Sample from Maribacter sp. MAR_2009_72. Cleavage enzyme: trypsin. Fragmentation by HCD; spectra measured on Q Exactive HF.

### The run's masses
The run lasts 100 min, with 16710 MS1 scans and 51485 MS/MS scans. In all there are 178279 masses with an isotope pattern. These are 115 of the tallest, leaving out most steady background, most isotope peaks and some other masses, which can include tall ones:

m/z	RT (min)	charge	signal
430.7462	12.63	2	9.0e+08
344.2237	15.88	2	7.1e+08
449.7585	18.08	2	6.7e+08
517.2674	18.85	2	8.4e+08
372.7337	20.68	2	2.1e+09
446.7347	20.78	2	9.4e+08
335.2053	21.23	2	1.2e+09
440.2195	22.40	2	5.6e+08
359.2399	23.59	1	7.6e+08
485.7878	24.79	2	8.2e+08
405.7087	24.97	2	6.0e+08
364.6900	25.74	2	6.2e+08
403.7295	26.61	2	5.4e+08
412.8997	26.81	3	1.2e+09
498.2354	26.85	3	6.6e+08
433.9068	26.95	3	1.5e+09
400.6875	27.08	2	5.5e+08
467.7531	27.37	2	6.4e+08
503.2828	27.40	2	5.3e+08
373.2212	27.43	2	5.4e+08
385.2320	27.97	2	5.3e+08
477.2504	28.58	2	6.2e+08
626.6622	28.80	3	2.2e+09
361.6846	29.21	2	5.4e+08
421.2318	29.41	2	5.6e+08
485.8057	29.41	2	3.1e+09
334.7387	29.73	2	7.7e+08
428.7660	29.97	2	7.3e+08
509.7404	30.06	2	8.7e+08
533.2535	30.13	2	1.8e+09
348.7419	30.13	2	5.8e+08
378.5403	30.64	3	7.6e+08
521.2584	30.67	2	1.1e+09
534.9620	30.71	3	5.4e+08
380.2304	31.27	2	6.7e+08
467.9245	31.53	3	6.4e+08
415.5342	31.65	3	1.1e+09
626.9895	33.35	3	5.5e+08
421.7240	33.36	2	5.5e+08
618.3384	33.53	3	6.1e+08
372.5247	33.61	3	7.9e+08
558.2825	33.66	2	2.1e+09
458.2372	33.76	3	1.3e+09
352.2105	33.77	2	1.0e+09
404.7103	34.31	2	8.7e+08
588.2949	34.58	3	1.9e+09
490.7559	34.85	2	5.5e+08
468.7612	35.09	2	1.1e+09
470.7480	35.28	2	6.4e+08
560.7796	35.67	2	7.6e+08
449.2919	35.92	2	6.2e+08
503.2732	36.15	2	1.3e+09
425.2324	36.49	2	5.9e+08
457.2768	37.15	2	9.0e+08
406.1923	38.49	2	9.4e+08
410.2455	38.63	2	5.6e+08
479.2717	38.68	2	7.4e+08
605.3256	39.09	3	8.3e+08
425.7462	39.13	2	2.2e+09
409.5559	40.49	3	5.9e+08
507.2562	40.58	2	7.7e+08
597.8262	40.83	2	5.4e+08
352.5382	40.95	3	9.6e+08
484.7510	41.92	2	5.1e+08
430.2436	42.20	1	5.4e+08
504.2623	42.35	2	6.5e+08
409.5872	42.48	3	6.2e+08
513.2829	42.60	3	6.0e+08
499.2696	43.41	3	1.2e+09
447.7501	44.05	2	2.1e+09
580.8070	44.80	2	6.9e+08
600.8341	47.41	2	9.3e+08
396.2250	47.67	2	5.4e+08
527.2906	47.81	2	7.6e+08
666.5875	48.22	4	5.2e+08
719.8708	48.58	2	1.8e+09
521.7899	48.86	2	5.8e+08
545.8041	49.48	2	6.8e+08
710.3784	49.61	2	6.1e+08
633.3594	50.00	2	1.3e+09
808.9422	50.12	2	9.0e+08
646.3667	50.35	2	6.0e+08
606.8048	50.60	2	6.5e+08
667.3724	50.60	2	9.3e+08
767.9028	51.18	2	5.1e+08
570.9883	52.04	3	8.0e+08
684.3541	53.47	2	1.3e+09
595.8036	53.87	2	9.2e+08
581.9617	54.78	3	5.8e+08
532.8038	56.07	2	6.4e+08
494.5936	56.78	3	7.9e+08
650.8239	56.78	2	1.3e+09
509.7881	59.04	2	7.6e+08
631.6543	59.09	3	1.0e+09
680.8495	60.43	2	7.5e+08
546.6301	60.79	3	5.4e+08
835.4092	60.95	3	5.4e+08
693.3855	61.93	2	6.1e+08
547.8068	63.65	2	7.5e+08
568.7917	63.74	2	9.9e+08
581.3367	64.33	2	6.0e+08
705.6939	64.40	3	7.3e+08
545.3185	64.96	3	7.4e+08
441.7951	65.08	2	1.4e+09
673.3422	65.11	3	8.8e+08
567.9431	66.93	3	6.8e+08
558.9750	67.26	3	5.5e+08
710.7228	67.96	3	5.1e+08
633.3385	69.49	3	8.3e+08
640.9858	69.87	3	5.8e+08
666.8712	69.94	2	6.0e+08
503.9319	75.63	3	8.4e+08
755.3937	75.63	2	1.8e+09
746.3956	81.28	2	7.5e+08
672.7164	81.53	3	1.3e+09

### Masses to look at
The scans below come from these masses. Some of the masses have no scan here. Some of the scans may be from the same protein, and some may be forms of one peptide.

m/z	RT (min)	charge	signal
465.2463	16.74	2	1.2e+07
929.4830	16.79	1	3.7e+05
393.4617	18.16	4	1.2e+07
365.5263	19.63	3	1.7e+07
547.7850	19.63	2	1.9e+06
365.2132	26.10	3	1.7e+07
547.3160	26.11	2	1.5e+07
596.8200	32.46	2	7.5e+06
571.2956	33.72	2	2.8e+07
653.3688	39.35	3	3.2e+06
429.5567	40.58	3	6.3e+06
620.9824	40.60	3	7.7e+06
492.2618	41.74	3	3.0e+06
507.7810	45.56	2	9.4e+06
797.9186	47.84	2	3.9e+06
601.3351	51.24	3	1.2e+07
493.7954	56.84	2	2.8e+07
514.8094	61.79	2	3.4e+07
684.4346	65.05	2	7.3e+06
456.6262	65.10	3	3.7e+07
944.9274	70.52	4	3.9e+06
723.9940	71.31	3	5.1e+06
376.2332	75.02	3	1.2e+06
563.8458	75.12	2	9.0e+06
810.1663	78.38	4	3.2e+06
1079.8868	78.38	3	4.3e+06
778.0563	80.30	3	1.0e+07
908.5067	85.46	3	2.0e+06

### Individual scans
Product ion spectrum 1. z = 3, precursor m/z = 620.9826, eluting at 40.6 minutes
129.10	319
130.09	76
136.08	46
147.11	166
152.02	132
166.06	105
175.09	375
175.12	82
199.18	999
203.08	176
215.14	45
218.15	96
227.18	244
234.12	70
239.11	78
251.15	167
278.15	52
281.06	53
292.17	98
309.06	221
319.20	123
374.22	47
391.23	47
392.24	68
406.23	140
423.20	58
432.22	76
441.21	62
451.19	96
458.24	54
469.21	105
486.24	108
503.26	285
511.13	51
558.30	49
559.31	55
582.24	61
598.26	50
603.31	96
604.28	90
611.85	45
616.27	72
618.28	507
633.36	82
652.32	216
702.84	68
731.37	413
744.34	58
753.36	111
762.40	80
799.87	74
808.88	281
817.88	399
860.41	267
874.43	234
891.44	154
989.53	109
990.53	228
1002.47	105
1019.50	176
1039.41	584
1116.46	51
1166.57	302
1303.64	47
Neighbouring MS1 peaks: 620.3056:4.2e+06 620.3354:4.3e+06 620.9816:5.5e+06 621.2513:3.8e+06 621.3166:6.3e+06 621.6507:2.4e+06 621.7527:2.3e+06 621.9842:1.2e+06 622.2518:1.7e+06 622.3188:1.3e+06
Sequence: LLETTHFQEENLSTAK
How sure: 0.99
Lower-ranked matches: n/a
Annotated peaks: y1 = 147.11, y2 = 218.15, y3 = 319.20, y4 = 406.23, y6 = 633.36, y7 = 762.40, y8 = 891.44, y9 = 1019.50, y10 = 1166.57, y11(2+) = 652.32, y12(2+) = 702.84, y13(2+) = 753.36, y14(2+) = 817.88, y15(2+) = 874.43, b2 = 227.18, y1-H2O = 129.10, y1-NH3 = 130.09, y9-NH3 = 1002.47, y14-H2O(2+) = 808.88, a2 = 199.18, int(TH) = 239.11, int(ETTH) = 469.21

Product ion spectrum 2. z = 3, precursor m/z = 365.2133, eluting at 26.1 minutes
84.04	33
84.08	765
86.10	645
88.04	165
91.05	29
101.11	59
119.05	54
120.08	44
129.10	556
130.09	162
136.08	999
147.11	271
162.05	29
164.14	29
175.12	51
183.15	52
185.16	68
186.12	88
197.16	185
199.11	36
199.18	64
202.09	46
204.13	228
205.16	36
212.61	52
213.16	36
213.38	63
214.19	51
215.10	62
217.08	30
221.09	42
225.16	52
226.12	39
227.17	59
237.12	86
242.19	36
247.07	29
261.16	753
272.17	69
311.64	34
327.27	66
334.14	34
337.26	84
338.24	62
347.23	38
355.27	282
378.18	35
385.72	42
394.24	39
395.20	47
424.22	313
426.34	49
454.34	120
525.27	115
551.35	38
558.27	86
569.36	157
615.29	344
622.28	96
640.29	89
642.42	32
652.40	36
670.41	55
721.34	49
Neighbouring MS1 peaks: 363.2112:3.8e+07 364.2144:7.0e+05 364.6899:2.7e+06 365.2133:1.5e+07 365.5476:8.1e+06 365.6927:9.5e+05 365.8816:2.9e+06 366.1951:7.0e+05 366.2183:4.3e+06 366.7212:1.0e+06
Sequence: KIIVDTYGGK
How sure: 0.99
Lower-ranked matches: n/a
From: S-adenosylmethionine synthase (metK, A0A1H4JLI3, Maribacter dokdonensis)
Annotated peaks: y1 = 147.11, y2 = 204.13, y3 = 261.16, y4 = 424.22, y4(2+) = 212.61, y5 = 525.27, y6 = 640.29, b2 = 242.19, b3 = 355.27, b4 = 454.34, b5 = 569.36, b6 = 670.41, y1-H2O = 129.10, y1-NH3 = 130.09, y2-H2O = 186.12, y6-H2O = 622.28, y6-H2O(2+) = 311.64, y7-H2O = 721.34, b2-NH3 = 225.16, b3-H2O = 337.26, b3-NH3 = 338.24, b5-H2O = 551.35, b6-H2O = 652.40, a1 = 101.11, a2 = 214.19, a3 = 327.27, a4 = 426.34, a6 = 642.42, int(IV-CO) = 185.16, int(II-CO) = 199.18, int(IV) = 213.16, int(VD) = 215.10, int(DT) = 217.08, int(YG) = 221.09, int(II) = 227.17, immonium K-NH3 = 84.08, immonium L/I = 86.10, immonium D = 88.04, immonium Y = 136.08

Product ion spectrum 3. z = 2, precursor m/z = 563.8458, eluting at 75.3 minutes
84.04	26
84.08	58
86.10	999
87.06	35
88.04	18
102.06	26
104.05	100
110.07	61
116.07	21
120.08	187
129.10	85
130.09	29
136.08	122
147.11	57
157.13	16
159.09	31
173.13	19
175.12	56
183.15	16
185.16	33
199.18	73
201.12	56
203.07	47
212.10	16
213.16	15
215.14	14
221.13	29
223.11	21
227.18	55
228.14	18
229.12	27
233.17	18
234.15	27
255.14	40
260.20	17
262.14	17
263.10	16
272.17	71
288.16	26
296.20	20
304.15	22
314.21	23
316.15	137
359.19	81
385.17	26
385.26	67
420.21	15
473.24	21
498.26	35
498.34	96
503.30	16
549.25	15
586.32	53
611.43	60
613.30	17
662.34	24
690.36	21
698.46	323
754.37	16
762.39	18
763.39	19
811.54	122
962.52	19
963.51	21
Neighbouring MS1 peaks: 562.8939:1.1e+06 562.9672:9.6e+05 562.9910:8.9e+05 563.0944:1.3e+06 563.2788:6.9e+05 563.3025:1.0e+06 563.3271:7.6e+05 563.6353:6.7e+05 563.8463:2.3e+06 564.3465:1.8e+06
Sequence: SDIISILIPR
How sure: 0.99
Lower-ranked matches: n/a
From: S-adenosylmethionine synthase (metK, A0A1H4JLI3, Maribacter dokdonensis)
Annotated peaks: y1 = 175.12, y2 = 272.17, y3 = 385.26, y4 = 498.34, y5 = 611.43, y6 = 698.46, y7 = 811.54, b2 = 203.07, b3 = 316.15, y2-NH3 = 255.14, b5-H2O = 498.26, a3 = 288.16, int(IS-CO) = 173.13, int(II-CO) = 199.18, int(IS) = 201.12, int(II) = 227.18, int(DI) = 229.12, int(IIS-H2O) = 296.20, int(IIS) = 314.21, immonium L/I = 86.10, immonium D = 88.04

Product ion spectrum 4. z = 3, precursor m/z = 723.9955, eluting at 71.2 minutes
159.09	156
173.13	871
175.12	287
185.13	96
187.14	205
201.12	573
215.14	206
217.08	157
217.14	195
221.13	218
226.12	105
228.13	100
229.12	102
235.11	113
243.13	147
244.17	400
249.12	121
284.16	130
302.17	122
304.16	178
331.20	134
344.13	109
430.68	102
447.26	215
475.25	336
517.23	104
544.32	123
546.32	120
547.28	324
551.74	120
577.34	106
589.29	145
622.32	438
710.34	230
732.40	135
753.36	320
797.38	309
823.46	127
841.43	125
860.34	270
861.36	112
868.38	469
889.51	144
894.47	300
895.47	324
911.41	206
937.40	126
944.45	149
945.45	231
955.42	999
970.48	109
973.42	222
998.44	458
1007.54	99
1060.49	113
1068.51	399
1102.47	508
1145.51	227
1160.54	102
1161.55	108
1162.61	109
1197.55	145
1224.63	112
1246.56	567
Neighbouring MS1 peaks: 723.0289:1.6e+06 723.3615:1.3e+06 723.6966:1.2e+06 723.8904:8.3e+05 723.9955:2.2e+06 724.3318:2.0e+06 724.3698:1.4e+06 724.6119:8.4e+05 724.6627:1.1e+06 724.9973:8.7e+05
Sequence: TN[Deamidated]GDKPMDLELSDMFGSSPK
How sure: 0.98
Lower-ranked matches: n/a
Annotated peaks: y2 = 244.17, y3 = 331.20, y5 = 475.25, y6 = 622.32, y7 = 753.36, y8 = 868.38, y9 = 955.42, y10 = 1068.51, y11 = 1197.55, b2 = 217.08, b5 = 517.23, b8 = 860.34, b8(2+) = 430.68, b9 = 973.42, b10 = 1102.47, b10(2+) = 551.74, int(PMD) = 344.13

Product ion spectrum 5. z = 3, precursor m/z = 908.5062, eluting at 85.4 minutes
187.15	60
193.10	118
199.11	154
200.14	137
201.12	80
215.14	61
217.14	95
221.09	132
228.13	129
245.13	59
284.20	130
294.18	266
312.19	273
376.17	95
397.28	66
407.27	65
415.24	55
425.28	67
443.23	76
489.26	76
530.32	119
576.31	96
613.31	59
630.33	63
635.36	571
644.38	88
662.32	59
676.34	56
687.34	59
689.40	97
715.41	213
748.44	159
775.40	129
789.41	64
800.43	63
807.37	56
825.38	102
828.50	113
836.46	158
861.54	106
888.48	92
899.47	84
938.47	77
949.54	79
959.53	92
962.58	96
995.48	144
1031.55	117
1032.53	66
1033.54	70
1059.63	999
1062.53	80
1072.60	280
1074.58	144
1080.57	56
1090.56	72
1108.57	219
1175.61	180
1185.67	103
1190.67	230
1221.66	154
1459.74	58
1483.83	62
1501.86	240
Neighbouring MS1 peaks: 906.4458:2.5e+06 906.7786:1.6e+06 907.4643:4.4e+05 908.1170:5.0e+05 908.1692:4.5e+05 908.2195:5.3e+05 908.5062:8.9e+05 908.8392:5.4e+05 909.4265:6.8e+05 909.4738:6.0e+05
Sequence: GYIGGDYVLGIIPTIMPTLLPMFLK with an M+1 precursor
How sure: 0.98
Lower-ranked matches: n/a
From: LysR family transcriptional regulator, hydrogen peroxide-inducible genes activator (SAMN05192545_0923, A0ABY0U756, Maribacter dokdonensis)
Annotated peaks: y3 = 407.27, y5 = 635.36, y6 = 748.44, y8 = 962.58, y9 = 1059.63, y9(2+) = 530.32, y10 = 1190.67, y13 = 1501.86, b2 = 221.09, b8 = 825.38, b9 = 938.47, b10 = 995.48, b11 = 1108.57, b12 = 1221.66, y13-H2O = 1483.83, b8-H2O = 807.37, b11-H2O = 1090.56, a2 = 193.10, a11 = 1080.57, int(TI-CO) = 187.15, int(PT) = 199.11, int(TI) = 215.14, int(IM-CO) = 217.14, int(IGG) = 228.13, int(IM) = 245.13, int(LGI) = 284.20, int(IPT-H2O) = 294.18, int(IPT) = 312.19, int(PMF) = 376.17, int(LGII) = 397.28, int(IIPT) = 425.28, int(PTIM) = 443.23, int(LPMF) = 489.26

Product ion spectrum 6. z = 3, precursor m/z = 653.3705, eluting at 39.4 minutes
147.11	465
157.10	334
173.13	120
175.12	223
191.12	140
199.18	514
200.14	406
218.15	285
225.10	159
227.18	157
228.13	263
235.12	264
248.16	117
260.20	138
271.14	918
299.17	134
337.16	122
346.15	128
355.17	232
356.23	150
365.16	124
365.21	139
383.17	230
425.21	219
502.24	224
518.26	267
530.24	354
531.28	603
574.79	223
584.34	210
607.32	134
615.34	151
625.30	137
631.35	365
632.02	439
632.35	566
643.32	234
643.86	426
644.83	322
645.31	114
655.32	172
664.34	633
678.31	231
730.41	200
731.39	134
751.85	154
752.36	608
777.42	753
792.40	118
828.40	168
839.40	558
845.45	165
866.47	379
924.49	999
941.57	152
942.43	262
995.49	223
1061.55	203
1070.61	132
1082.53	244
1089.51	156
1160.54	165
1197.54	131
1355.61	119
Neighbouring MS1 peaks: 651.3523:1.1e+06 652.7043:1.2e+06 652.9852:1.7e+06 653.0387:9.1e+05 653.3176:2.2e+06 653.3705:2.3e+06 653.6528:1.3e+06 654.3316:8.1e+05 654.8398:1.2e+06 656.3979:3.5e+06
Sequence: LITGLKTEEKDVSAIANR
How sure: 0.90
Lower-ranked matches: n/a
Annotated peaks: y1 = 175.12, y6 = 631.35, y7 = 730.41, y8 = 845.45, y16(2+) = 866.47, b2 = 227.18, y11-H2O(2+) = 607.32, a2 = 199.18
Probably co-isolated: GVNIAFGTDSGVSPHGENAK (3+), giving y1 = 147.11, b2 = 157.10, y2 = 218.15, b3 = 271.14, y5 = 518.26, y6 = 655.32, y8 = 839.40, y10 = 995.49, y11 = 1082.53, y12 = 1197.54

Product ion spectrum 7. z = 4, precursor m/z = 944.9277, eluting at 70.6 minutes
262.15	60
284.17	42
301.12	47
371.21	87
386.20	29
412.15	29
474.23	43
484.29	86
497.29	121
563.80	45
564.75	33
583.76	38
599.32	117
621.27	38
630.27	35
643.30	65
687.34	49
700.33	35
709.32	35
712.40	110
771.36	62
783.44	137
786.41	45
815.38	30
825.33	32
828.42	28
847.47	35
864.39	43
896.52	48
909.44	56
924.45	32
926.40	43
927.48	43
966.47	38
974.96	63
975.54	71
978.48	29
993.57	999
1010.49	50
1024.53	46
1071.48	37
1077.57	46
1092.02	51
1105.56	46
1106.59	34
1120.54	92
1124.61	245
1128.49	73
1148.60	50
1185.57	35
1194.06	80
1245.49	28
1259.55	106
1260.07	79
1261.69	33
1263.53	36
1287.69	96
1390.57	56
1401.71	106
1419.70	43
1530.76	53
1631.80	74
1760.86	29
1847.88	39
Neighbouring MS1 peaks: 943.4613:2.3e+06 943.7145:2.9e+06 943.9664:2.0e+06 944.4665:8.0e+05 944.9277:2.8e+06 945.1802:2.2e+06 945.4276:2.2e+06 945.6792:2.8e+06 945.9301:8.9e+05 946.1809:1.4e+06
Sequence: GAKEEQGAGDQGMMFGYATSETENYMPLALDISHK
How sure: 0.99
Lower-ranked matches: n/a
From: S-adenosylmethionine synthase (metK, A0A1H4JLI3, Maribacter dokdonensis)
Annotated peaks: y2 = 284.17, y3 = 371.21, y4 = 484.29, y5 = 599.32, y6 = 712.40, y7 = 783.44, y8 = 896.52, y9 = 993.57, y9(2+) = 497.29, y10 = 1124.61, y11 = 1287.69, y12 = 1401.71, y13 = 1530.76, y14 = 1631.80, y15 = 1760.86, y16 = 1847.88, y16(2+) = 924.45, y17(2+) = 974.96, y18(2+) = 1010.49, y19(2+) = 1092.02, y20(2+) = 1120.54, y21(2+) = 1194.06, b4 = 386.20, b6 = 643.30, b7 = 700.33, b8 = 771.36, b11 = 1071.48, b12 = 1128.49, b12(2+) = 564.75, b13 = 1259.55, b13(2+) = 630.27, b14 = 1390.57, b24(2+) = 1245.49, y9-H2O = 975.54, y10-H2O = 1106.59, y17-NH3(2+) = 966.47, y21-NH3(2+) = 1185.57, b10-NH3 = 926.40, b13-H2O(2+) = 621.27, int(GDQ) = 301.12

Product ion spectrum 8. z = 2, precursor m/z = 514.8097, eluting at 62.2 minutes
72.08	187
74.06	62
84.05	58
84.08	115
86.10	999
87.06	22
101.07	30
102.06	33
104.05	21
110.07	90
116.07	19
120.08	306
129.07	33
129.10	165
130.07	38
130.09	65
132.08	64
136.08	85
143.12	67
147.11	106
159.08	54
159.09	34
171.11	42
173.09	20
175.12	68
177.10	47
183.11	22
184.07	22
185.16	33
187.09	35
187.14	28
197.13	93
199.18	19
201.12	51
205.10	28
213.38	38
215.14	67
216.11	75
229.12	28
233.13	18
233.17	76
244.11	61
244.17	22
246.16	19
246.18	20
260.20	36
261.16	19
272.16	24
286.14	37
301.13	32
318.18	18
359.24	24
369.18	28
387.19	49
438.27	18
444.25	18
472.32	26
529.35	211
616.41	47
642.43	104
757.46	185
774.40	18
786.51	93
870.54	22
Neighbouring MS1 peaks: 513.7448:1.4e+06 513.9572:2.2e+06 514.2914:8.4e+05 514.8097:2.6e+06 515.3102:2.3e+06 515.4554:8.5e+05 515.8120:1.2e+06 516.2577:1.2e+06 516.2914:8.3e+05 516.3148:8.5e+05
Sequence: TGIDLGILAR
How sure: 0.99
Lower-ranked matches: n/a
Annotated peaks: y1 = 175.12, y2 = 246.16, y3 = 359.24, y4 = 472.32, y5 = 529.35, y6 = 642.43, y7 = 757.46, y8 = 870.54, b2 = 159.08, b3 = 272.16, b4 = 387.19, b4-H2O = 369.18, a1 = 74.06, a3 = 244.17, int(GI-CO) = 143.12, int(GI) = 171.11, int(ID-CO) = 201.12, int(ID) = 229.12, int(GID) = 286.14, immonium L/I = 86.10

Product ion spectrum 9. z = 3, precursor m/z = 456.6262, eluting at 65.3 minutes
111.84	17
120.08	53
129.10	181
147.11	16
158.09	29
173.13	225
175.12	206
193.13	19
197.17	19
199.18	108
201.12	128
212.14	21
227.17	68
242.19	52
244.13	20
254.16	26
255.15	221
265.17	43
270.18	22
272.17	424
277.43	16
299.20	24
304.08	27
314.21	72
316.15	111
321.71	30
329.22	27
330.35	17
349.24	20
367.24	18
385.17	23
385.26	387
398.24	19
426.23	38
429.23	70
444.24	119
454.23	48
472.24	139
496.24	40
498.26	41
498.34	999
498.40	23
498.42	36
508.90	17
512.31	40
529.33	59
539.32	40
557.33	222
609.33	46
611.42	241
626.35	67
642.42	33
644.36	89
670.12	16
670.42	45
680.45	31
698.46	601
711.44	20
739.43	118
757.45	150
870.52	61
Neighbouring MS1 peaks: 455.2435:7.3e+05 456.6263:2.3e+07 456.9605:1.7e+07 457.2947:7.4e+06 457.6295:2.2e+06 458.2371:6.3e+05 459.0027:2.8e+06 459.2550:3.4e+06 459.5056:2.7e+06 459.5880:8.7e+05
Compared with scan 3, this peptide measures about 241.18 Da heavier. The peaks in common include that scan's y1, y2, y3, y4, y5 and y6. Moved by the same mass: scan 3's b2 to 444.24 (b4 here), b3 to 557.33 (b5 here).
Sequence: IKSDIISILIPR
How sure: 0.98
Lower-ranked matches: n/a
From: S-adenosylmethionine synthase (metK, A0A1H4JLI3, Maribacter dokdonensis)
Annotated peaks: y1 = 175.12, y2 = 272.17, y3 = 385.26, y3(2+) = 193.13, y4 = 498.34, y5 = 611.42, y6 = 698.46, b2 = 242.19, b3 = 329.22, b4 = 444.24, b5 = 557.33, b6 = 670.42, b7 = 757.45, b8 = 870.52, y1-NH3 = 158.09, y2-H2O = 254.16, y2-NH3 = 255.15, y3-H2O = 367.24, y6-H2O = 680.45, b4-H2O = 426.23, b5-H2O = 539.32, b7-H2O = 739.43, a5 = 529.33, a6 = 642.42, int(IS-CO) = 173.13, int(II-CO) = 199.18, int(IS) = 201.12, int(II) = 227.17, int(IIS) = 314.21, int(SDI) = 316.15, int(SDII) = 429.23

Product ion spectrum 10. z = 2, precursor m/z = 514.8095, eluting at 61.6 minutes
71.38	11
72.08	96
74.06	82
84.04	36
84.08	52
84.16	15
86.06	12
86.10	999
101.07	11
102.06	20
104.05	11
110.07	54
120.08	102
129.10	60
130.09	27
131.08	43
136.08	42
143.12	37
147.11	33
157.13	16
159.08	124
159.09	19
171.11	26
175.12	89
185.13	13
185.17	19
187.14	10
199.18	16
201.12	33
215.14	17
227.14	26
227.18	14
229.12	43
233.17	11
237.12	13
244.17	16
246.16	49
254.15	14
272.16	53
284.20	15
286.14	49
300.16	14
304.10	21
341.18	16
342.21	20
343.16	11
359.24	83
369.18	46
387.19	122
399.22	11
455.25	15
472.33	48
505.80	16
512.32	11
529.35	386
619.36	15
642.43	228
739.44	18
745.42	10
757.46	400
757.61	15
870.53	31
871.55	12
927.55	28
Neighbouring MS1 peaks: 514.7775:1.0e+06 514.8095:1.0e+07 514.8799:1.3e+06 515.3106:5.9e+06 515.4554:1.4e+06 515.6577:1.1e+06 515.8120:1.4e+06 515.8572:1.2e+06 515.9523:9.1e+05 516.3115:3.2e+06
Same precursor as scan 8. Shared peaks include that scan's b3, b4, y1, y2, y3, y5, y6 and y7.
Sequence: TGIDLGILAR
How sure: 0.99
Lower-ranked matches: n/a
Annotated peaks: y1 = 175.12, y2 = 246.16, y3 = 359.24, y5 = 529.35, y6 = 642.43, y7 = 757.46, b2 = 159.08, b3 = 272.16, b4 = 387.19, y3-NH3 = 342.21, y5-NH3 = 512.32, b3-H2O = 254.15, b4-H2O = 369.18, a1 = 74.06, a2 = 131.08, a3 = 244.17, parent-H2O(2+) = 505.80, int(GI-CO) = 143.12, int(LA-CO) = 157.13, int(GI) = 171.11, int(LA) = 185.13, int(IL-CO) = 199.18, int(IL) = 227.18, int(LGI) = 284.20, int(GID) = 286.14, int(GIDL) = 399.22, immonium L/I = 86.10

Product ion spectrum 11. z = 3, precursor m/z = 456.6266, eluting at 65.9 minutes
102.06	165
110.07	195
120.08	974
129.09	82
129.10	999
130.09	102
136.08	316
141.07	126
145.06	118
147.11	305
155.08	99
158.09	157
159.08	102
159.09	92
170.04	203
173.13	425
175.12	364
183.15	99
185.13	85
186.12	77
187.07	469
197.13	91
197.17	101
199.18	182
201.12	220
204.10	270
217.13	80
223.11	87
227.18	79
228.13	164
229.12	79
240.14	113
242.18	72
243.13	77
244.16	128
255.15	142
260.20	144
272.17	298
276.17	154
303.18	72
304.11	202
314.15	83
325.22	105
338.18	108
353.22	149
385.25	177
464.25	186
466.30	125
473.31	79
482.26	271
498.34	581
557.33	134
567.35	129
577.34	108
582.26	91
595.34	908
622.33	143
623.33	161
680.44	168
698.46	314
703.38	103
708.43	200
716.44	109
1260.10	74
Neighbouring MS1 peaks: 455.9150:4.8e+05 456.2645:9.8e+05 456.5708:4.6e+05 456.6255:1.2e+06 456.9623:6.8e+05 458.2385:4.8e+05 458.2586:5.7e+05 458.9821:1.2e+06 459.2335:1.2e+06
Same precursor as scan 9. Shared peaks include that scan's b2, b5, y1, y2, y3, y4 and y6.
Sequence: IKSDIISILIPR
How sure: 0.99
Lower-ranked matches: n/a
From: S-adenosylmethionine synthase (metK, A0A1H4JLI3, Maribacter dokdonensis)
Annotated peaks: y1 = 175.12, y2 = 272.17, y3 = 385.25, y4 = 498.34, y6 = 698.46, b2 = 242.18, b5 = 557.33, y1-NH3 = 158.09, y2-NH3 = 255.15, y6-H2O = 680.44

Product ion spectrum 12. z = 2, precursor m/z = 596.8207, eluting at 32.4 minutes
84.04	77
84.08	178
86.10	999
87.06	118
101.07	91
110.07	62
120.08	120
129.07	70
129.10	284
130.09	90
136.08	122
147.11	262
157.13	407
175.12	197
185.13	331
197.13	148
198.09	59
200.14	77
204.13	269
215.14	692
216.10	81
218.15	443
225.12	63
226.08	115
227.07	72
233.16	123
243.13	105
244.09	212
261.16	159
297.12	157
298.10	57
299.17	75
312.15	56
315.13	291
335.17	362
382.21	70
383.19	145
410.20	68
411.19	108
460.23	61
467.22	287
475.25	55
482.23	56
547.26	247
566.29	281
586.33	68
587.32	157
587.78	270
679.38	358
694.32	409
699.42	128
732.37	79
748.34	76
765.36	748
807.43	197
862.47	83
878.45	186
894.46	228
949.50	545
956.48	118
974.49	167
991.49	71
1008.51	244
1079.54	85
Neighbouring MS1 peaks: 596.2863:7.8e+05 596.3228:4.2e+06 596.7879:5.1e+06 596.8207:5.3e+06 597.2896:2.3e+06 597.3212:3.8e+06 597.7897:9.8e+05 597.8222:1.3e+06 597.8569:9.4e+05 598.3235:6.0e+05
Sequence: EISYLRPDAK with an M+1 precursor
How sure: 0.99
Lower-ranked matches: n/a
From: S-adenosylmethionine synthase (metK, A0A1H4JLI3, Maribacter dokdonensis)
Annotated peaks: y1 = 147.11, y2 = 218.15, y5 = 586.33, y6 = 699.42, y7 = 862.47, y8 = 949.50, y8(2+) = 475.25, b2 = 243.13, b8 = 974.49, y1-H2O = 129.10, y1-NH3 = 130.09, y2-H2O = 200.14, b2-H2O = 225.12, b3-H2O = 312.15, b8-H2O = 956.48, a2 = 215.14, parent-H2O(2+) = 587.32, immonium E-H2O = 84.04, immonium K-NH3 = 84.08, immonium L/I = 86.10, immonium Y = 136.08

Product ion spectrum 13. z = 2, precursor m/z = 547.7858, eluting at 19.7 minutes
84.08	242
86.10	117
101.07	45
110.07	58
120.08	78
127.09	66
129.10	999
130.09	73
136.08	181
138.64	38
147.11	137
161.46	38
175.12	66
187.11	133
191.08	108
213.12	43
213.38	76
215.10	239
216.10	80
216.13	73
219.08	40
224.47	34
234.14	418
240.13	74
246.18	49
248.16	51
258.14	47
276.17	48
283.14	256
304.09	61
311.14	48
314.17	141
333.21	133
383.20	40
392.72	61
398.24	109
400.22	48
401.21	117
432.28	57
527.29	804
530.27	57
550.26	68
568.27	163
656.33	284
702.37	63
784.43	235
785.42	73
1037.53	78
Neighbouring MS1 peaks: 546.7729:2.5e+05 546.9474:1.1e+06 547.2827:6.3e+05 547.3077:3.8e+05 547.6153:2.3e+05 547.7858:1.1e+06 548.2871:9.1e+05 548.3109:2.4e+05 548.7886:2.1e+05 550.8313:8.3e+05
Sequence: YFKEPSPAR
How sure: 0.95
Lower-ranked matches: n/a
From: a variant or close relative of LysR family transcriptional regulator, hydrogen peroxide-inducible genes activator (SAMN05192545_0923, A0ABY0U756, Maribacter dokdonensis)
Annotated peaks: y1 = 175.12, y5 = 527.29, y6 = 656.33, y7 = 784.43, y7(2+) = 392.72, b2 = 311.14, b4 = 568.27, b4-H2O = 550.26, a2 = 283.14, immonium K-NH3 = 84.08, immonium F = 120.08, immonium Y = 136.08

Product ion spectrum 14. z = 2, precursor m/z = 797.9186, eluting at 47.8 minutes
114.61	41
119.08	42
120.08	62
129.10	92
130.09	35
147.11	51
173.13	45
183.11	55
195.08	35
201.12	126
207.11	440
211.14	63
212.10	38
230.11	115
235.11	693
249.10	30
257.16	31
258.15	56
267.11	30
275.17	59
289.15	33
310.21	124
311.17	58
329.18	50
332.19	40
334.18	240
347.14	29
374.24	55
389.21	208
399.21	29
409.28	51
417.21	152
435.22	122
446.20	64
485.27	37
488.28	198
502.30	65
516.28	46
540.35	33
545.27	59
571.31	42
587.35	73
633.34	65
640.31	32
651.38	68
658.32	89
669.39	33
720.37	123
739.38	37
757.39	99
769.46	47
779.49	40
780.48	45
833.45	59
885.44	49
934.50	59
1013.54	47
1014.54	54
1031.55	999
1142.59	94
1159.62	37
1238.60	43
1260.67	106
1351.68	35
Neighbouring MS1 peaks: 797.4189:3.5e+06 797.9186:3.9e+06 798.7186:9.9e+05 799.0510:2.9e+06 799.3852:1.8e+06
Sequence: SFVTQPTLSMQVQK with an M+1 precursor
How sure: 0.99
Lower-ranked matches: n/a
From: LysR family transcriptional regulator, hydrogen peroxide-inducible genes activator (SAMN05192545_0923, A0ABY0U756, Maribacter dokdonensis)
Annotated peaks: y1 = 147.11, y2 = 275.17, y3 = 374.24, y4 = 502.30, y5 = 633.34, y6 = 720.37, y7 = 833.45, y8 = 934.50, y9 = 1031.55, y9(2+) = 516.28, y10 = 1159.62, y11 = 1260.67, b2 = 235.11, b3 = 334.18, b4 = 435.22, y1-H2O = 129.10, y1-NH3 = 130.09, y2-H2O = 257.16, y2-NH3 = 258.15, y4-NH3 = 485.27, y9-H2O = 1013.54, y10-NH3 = 1142.59, y10-H2O(2+) = 571.31, b4-H2O = 417.21, b5-H2O = 545.27, a2 = 207.11, int(VT-CO) = 173.13, int(VT-H2O) = 183.11, int(VT) = 201.12, int(TQ-H2O) = 212.10, int(TQ) = 230.11, int(VTQ-H2O) = 311.17, int(VTQ) = 329.18, int(SMQ) = 347.14, int(SMQV) = 446.20, int(PTLSMQ) = 658.32, immonium F = 120.08, y9-H2O 13C = 1014.54

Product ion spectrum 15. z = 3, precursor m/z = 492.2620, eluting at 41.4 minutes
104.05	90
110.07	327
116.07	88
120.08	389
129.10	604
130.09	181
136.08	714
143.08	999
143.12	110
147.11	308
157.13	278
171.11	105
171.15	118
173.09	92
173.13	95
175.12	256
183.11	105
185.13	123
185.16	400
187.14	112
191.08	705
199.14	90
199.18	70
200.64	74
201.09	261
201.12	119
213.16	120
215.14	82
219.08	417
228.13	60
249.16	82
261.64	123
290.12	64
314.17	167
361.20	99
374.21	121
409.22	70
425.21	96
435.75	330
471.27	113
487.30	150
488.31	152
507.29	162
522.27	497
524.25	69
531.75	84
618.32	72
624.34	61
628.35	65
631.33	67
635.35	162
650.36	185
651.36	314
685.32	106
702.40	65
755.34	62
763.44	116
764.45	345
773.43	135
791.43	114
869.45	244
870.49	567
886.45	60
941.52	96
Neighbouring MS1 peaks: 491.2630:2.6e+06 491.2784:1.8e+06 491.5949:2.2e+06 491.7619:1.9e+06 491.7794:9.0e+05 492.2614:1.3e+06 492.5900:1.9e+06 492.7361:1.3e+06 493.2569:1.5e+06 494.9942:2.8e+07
Sequence: SMAELAPANKVWR with an M+2 precursor
How sure: 0.99
Lower-ranked matches: n/a
Annotated peaks: y1 = 175.12, y2 = 361.20, y5 = 702.40, y6 = 773.43, y7 = 870.49, y7(2+) = 435.75, y8 = 941.52, y8(2+) = 471.27, b2 = 219.08, b3 = 290.12, a2 = 191.08, int(AEL) = 314.17, immonium M = 104.05

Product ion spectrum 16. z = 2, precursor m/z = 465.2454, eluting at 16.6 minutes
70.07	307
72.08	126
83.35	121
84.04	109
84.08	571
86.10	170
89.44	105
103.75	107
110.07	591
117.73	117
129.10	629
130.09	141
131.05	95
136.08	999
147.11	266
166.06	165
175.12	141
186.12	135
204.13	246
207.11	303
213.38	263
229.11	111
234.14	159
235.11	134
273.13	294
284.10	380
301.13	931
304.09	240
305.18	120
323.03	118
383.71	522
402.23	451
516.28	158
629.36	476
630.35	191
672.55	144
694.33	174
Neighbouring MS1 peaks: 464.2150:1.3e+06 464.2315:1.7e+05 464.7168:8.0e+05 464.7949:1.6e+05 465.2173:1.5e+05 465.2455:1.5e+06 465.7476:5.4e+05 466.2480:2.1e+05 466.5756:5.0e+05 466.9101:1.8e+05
Sequence: YHINPTGK
How sure: 0.99
Lower-ranked matches: n/a
From: S-adenosylmethionine synthase (metK, A0A1H4JLI3, Maribacter dokdonensis)
Annotated peaks: y1 = 147.11, y2 = 204.13, y3 = 305.18, y4 = 402.23, y5 = 516.28, y6 = 629.36, y7(2+) = 383.71, b2 = 301.13, y1-H2O = 129.10, y1-NH3 = 130.09, y2-H2O = 186.12, a2 = 273.13, immonium P = 70.07, immonium K-NH3 = 84.08, immonium L/I = 86.10, immonium H = 110.07, immonium Y = 136.08

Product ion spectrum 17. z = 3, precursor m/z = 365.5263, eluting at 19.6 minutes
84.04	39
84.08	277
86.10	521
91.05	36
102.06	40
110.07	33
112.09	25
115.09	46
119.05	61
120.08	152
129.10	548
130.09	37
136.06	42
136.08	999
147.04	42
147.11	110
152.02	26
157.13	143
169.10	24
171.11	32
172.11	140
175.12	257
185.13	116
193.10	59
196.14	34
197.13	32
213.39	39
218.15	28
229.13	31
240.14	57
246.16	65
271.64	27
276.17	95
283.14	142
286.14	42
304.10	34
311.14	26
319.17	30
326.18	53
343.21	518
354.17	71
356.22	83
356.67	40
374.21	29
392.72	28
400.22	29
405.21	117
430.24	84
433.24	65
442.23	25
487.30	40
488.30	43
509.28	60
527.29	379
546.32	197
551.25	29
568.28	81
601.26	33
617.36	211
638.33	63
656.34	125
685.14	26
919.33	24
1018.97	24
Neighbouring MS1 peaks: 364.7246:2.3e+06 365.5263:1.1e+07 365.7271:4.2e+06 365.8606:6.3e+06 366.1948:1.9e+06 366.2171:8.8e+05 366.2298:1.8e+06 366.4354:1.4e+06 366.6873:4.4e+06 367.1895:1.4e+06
The same neutral mass as scan 13, in a different charge state and at about the same time. Recurring here: that scan's b2, b4, y1, y5, y6 and y7(2+).
Sequence: YFKEPSPAR
How sure: 0.99
Lower-ranked matches: n/a
From: a variant or close relative of LysR family transcriptional regulator, hydrogen peroxide-inducible genes activator (SAMN05192545_0923, A0ABY0U756, Maribacter dokdonensis)
Annotated peaks: y1 = 175.12, y2 = 246.16, y3 = 343.21, y3(2+) = 172.11, y4 = 430.24, y5 = 527.29, y6 = 656.34, y7(2+) = 392.72, b2 = 311.14, b4 = 568.28, y2-NH3 = 229.13, y3-NH3 = 326.18, y5-H2O = 509.28, y6-H2O = 638.33, b4-NH3 = 551.25, a2 = 283.14, int(PA) = 169.10, int(FK) = 276.17, int(FKE) = 405.21, int(KEPS) = 442.23, immonium E-H2O = 84.04, immonium K-NH3 = 84.08, immonium E = 102.06, immonium R-NH3 = 112.09, immonium F = 120.08, immonium Y = 136.08

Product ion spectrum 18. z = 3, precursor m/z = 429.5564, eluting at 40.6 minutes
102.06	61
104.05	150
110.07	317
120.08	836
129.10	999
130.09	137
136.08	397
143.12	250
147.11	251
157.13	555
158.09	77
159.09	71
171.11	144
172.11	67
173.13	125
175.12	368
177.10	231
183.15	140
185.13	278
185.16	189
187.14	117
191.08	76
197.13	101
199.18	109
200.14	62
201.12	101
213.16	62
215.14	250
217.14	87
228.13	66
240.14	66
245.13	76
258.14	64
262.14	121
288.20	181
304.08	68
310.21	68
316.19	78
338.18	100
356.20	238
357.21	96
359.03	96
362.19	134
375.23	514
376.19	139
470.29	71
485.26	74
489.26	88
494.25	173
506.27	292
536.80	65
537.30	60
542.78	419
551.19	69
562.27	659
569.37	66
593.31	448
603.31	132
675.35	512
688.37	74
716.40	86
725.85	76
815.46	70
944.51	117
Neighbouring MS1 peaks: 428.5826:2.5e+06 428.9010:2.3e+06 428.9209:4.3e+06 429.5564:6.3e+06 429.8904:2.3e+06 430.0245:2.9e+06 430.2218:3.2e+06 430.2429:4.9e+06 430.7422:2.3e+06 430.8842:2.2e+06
Sequence: YKTPGFSMSLR
How sure: 0.90
Lower-ranked matches: n/a
Annotated peaks: y1 = 175.12, y2 = 288.20, y3 = 375.23, y4 = 506.27, y5 = 593.31, y1-NH3 = 158.09, y4-NH3(2+) = 245.13, immonium M = 104.05, immonium F = 120.08, immonium Y = 136.08

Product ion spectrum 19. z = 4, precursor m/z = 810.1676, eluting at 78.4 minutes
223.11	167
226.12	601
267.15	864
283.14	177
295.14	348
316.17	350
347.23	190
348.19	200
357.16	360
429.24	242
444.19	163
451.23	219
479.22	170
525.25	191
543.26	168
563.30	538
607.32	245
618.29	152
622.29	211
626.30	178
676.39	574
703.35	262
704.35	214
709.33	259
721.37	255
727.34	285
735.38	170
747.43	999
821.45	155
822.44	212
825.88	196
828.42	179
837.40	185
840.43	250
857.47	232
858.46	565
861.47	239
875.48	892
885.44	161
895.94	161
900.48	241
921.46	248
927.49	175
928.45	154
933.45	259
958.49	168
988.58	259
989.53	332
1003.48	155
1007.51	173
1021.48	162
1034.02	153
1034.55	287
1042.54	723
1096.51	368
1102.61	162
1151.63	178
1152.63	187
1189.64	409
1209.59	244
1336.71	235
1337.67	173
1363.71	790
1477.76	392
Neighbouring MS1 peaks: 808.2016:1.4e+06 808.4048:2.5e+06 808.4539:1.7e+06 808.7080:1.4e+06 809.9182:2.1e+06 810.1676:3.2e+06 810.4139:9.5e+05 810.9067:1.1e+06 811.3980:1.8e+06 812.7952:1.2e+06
Sequence: FFPQMSVTTLPAFYKNPDYIQALSESIK with an M+2 precursor
How sure: 0.90
Lower-ranked matches: n/a
Annotated peaks: y3 = 347.23, y5 = 563.30, y6 = 676.39, y7 = 747.43, y8 = 875.48, y9 = 988.58, y10 = 1151.63, y12 = 1363.71, y13 = 1477.76, y16(2+) = 958.49, y18(2+) = 1042.54, b2 = 295.14, b7 = 837.40, y8-H2O = 857.47, y8-NH3 = 858.46, y8-H2O(2+) = 429.24, b9-H2O = 1021.48, a2 = 267.15, int(PQ) = 226.12, int(PAF) = 316.17, int(PQM) = 357.16, int(PQMS) = 444.19, int(PQMSV) = 543.26, int(PAFYK) = 607.32, int(PAFYKN) = 721.37, y10 13C = 1152.63

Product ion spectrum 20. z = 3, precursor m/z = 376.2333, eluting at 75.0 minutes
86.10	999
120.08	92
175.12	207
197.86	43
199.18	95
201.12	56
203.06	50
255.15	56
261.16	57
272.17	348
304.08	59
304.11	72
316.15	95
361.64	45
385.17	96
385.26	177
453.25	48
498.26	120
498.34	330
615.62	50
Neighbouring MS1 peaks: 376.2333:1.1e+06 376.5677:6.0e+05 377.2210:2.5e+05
The same neutral mass as scan 3, in a different charge state and at about the same time. Shared peaks include that scan's b2, b3, y1, y2, y3 and y4.
Sequence: SDIISILIPR
How sure: 0.99
Lower-ranked matches: n/a
From: S-adenosylmethionine synthase (metK, A0A1H4JLI3, Maribacter dokdonensis)
Annotated peaks: y1 = 175.12, y2 = 272.17, y3 = 385.26, y4 = 498.34, b2 = 203.06, b3 = 316.15, y2-NH3 = 255.15, b5-H2O = 498.26, int(IS) = 201.12, immonium L/I = 86.10

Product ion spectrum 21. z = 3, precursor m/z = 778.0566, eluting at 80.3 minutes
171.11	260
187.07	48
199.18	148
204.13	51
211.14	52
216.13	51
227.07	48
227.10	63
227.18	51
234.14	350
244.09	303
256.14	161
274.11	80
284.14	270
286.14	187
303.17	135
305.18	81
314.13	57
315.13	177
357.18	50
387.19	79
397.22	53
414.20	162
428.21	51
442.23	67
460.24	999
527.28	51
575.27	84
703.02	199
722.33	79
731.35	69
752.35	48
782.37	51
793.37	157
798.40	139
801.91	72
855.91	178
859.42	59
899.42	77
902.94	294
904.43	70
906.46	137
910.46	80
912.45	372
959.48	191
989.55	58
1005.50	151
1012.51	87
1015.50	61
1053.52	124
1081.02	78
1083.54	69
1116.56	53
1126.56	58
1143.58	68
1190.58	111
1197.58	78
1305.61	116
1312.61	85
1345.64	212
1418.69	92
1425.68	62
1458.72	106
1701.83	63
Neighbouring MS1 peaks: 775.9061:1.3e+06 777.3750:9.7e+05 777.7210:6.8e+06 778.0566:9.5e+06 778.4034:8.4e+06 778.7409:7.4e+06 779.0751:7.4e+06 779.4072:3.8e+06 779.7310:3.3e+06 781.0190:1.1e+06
Sequence: VADQISDALLDHFLAFDPESK with an M+1 precursor
How sure: 0.99
Lower-ranked matches: n/a
From: S-adenosylmethionine synthase (metK, A0A1H4JLI3, Maribacter dokdonensis)
Annotated peaks: y2 = 234.14, y4 = 460.24, y5 = 575.27, y6 = 722.33, y7 = 793.37, y8 = 906.46, y9 = 1053.52, y10 = 1190.58, y11 = 1305.61, y12 = 1418.69, y14(2+) = 801.91, y15(2+) = 859.42, y16(2+) = 902.94, y17(2+) = 959.48, y19(2+) = 1081.02, y20(2+) = 1116.56, b2 = 171.11, b3 = 286.14, b4 = 414.20, b5 = 527.28, y2-H2O = 216.13, y4-H2O = 442.23, b8-H2O = 782.37, int(AD) = 187.07, int(LL-CO) = 199.18, int(PE) = 227.10, int(LL) = 227.18, int(DQ) = 244.09, int(SDA) = 274.11, int(PES) = 314.13, int(ADQ) = 315.13, int(DQI) = 357.18, int(ISDA) = 387.19, int(ADQI) = 428.21

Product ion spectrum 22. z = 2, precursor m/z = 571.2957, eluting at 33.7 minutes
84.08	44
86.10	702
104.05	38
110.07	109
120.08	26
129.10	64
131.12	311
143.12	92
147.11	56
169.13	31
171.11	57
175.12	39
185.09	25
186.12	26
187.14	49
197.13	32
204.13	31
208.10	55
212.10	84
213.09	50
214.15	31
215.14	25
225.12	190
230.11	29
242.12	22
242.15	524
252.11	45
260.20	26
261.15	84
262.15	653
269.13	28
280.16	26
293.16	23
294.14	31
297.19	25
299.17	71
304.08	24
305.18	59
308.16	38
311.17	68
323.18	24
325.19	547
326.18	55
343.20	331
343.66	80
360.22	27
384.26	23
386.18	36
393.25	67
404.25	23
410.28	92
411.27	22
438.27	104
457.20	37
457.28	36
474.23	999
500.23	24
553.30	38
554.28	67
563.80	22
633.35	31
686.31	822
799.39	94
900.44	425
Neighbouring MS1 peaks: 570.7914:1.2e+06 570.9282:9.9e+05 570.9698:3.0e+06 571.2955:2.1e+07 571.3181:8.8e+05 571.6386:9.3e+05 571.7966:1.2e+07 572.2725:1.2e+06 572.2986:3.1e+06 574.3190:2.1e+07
Sequence: LQTIPDPDSR
How sure: 0.99
Lower-ranked matches: n/a
Annotated peaks: y1 = 175.12, y2 = 262.15, y4 = 474.23, y6 = 686.31, y6(2+) = 343.66, y7 = 799.39, y8 = 900.44, b2 = 242.15, b3 = 343.20, y4-NH3 = 457.20, b2-NH3 = 225.12, b3-H2O = 325.19, b4-H2O = 438.27, a2 = 214.15, int(PD-CO) = 185.09, int(TI-CO) = 187.14, int(TI-H2O) = 197.13, int(QT-H2O) = 212.10, int(PD) = 213.09, int(TI) = 215.14, int(QT) = 230.11, immonium L/I = 86.10

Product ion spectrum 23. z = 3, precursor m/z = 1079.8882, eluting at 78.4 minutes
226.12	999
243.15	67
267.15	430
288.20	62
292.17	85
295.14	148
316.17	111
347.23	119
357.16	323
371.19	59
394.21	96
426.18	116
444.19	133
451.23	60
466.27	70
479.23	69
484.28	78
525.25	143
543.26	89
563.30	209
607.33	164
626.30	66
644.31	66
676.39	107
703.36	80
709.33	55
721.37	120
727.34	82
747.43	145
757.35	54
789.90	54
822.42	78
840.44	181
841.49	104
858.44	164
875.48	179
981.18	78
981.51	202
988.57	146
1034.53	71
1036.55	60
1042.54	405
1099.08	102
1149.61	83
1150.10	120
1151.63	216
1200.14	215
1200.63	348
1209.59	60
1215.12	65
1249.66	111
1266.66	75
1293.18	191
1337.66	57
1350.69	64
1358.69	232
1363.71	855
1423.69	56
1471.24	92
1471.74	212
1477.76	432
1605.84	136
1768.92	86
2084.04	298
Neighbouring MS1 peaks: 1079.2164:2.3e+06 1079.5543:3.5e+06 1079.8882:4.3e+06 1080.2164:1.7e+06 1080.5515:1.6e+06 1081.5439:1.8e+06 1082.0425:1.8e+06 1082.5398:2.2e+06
Sequence: FFPQMSVTTLPAFYKNPDYIQALSESIK with an M+2 precursor
How sure: 0.98
Lower-ranked matches: n/a
Annotated peaks: y3 = 347.23, y5 = 563.30, y6 = 676.39, y7 = 747.43, y8 = 875.48, y9 = 988.57, y10 = 1151.63, y11 = 1266.66, y12 = 1363.71, y13 = 1477.76, y14 = 1605.84, y15 = 1768.92, y18(2+) = 1042.54, y19(2+) = 1099.08, y20(2+) = 1149.61, y21(2+) = 1200.14, y22(2+) = 1249.66, y23(2+) = 1293.18, y24(2+) = 1358.69, y26(2+) = 1471.24, y26(3+) = 981.18, b2 = 295.14, a2 = 267.15, int(PQ) = 226.12, int(KN) = 243.15, int(YK) = 292.17, int(PAF) = 316.17, int(PQM) = 357.16, int(PQMS) = 444.19, int(PAFY) = 479.23, int(PQMSV) = 543.26, int(PAFYK) = 607.33, int(PQMSVT) = 644.31, int(PAFYKN) = 721.37, y26(3+) 13C = 981.51, y26(2+) 13C = 1471.74

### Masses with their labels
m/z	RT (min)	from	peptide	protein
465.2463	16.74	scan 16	YHINPTGK	metK
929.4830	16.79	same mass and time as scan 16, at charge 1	YHINPTGK	metK
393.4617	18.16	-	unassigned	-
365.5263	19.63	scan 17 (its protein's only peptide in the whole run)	YFKEPSPAR	a variant or close relative of LysR family transcriptional regulator, hydrogen peroxide-inducible genes activator (A0ABY0U756) (rests on one peptide)
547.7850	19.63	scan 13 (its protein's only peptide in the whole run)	YFKEPSPAR	a variant or close relative of LysR family transcriptional regulator, hydrogen peroxide-inducible genes activator (A0ABY0U756) (rests on one peptide)
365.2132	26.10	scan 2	KIIVDTYGGK	metK
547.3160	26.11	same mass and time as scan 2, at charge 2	KIIVDTYGGK	metK
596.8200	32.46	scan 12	EISYLRPDAK with an M+1 precursor	metK
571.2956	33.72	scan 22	LQTIPDPDSR	-
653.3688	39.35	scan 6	LITGLKTEEKDVSAIANR	-
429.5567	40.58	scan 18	YKTPGFSMSLR	-
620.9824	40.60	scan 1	LLETTHFQEENLSTAK	-
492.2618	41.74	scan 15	SMAELAPANKVWR with an M+2 precursor	-
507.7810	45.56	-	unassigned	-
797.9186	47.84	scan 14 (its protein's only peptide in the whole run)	SFVTQPTLSMQVQK with an M+1 precursor	LysR family transcriptional regulator, hydrogen peroxide-inducible genes activator (A0ABY0U756) (rests on one peptide)
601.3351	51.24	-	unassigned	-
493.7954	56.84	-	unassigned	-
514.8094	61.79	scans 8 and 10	TGIDLGILAR	-
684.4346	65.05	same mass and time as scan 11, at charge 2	IKSDIISILIPR	metK
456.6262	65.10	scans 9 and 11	IKSDIISILIPR	metK
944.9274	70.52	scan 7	GAKEEQGAGDQGMMFGYATSETENYMPLALDISHK	metK
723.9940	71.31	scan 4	TN[Deamidated]GDKPMDLELSDMFGSSPK	-
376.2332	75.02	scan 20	SDIISILIPR	metK
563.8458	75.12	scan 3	SDIISILIPR	metK
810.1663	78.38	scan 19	FFPQMSVTTLPAFYKNPDYIQALSESIK with an M+2 precursor	-
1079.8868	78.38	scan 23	FFPQMSVTTLPAFYKNPDYIQALSESIK with an M+2 precursor	-
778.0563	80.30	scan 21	VADQISDALLDHFLAFDPESK with an M+1 precursor	metK
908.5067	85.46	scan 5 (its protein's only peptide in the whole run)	GYIGGDYVLGIIPTIMPTLLPMFLK with an M+1 precursor	LysR family transcriptional regulator, hydrogen peroxide-inducible genes activator (A0ABY0U756) (rests on one peptide)

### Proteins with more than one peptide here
- Scans 2, 3, 7, 9, 11, 12, 16, 20 and 21: 7 peptides of S-adenosylmethionine synthase (metK, A0A1H4JLI3, Maribacter dokdonensis). These scans cover residues 18-38, 109-143, 157-166, 205-216, 235-242 and 258-267 of its 418 residues.
- Scans 5, 13, 14 and 17: 3 peptides of LysR family transcriptional regulator, hydrogen peroxide-inducible genes activator (SAMN05192545_0923, A0ABY0U756, Maribacter dokdonensis) or of its close relatives.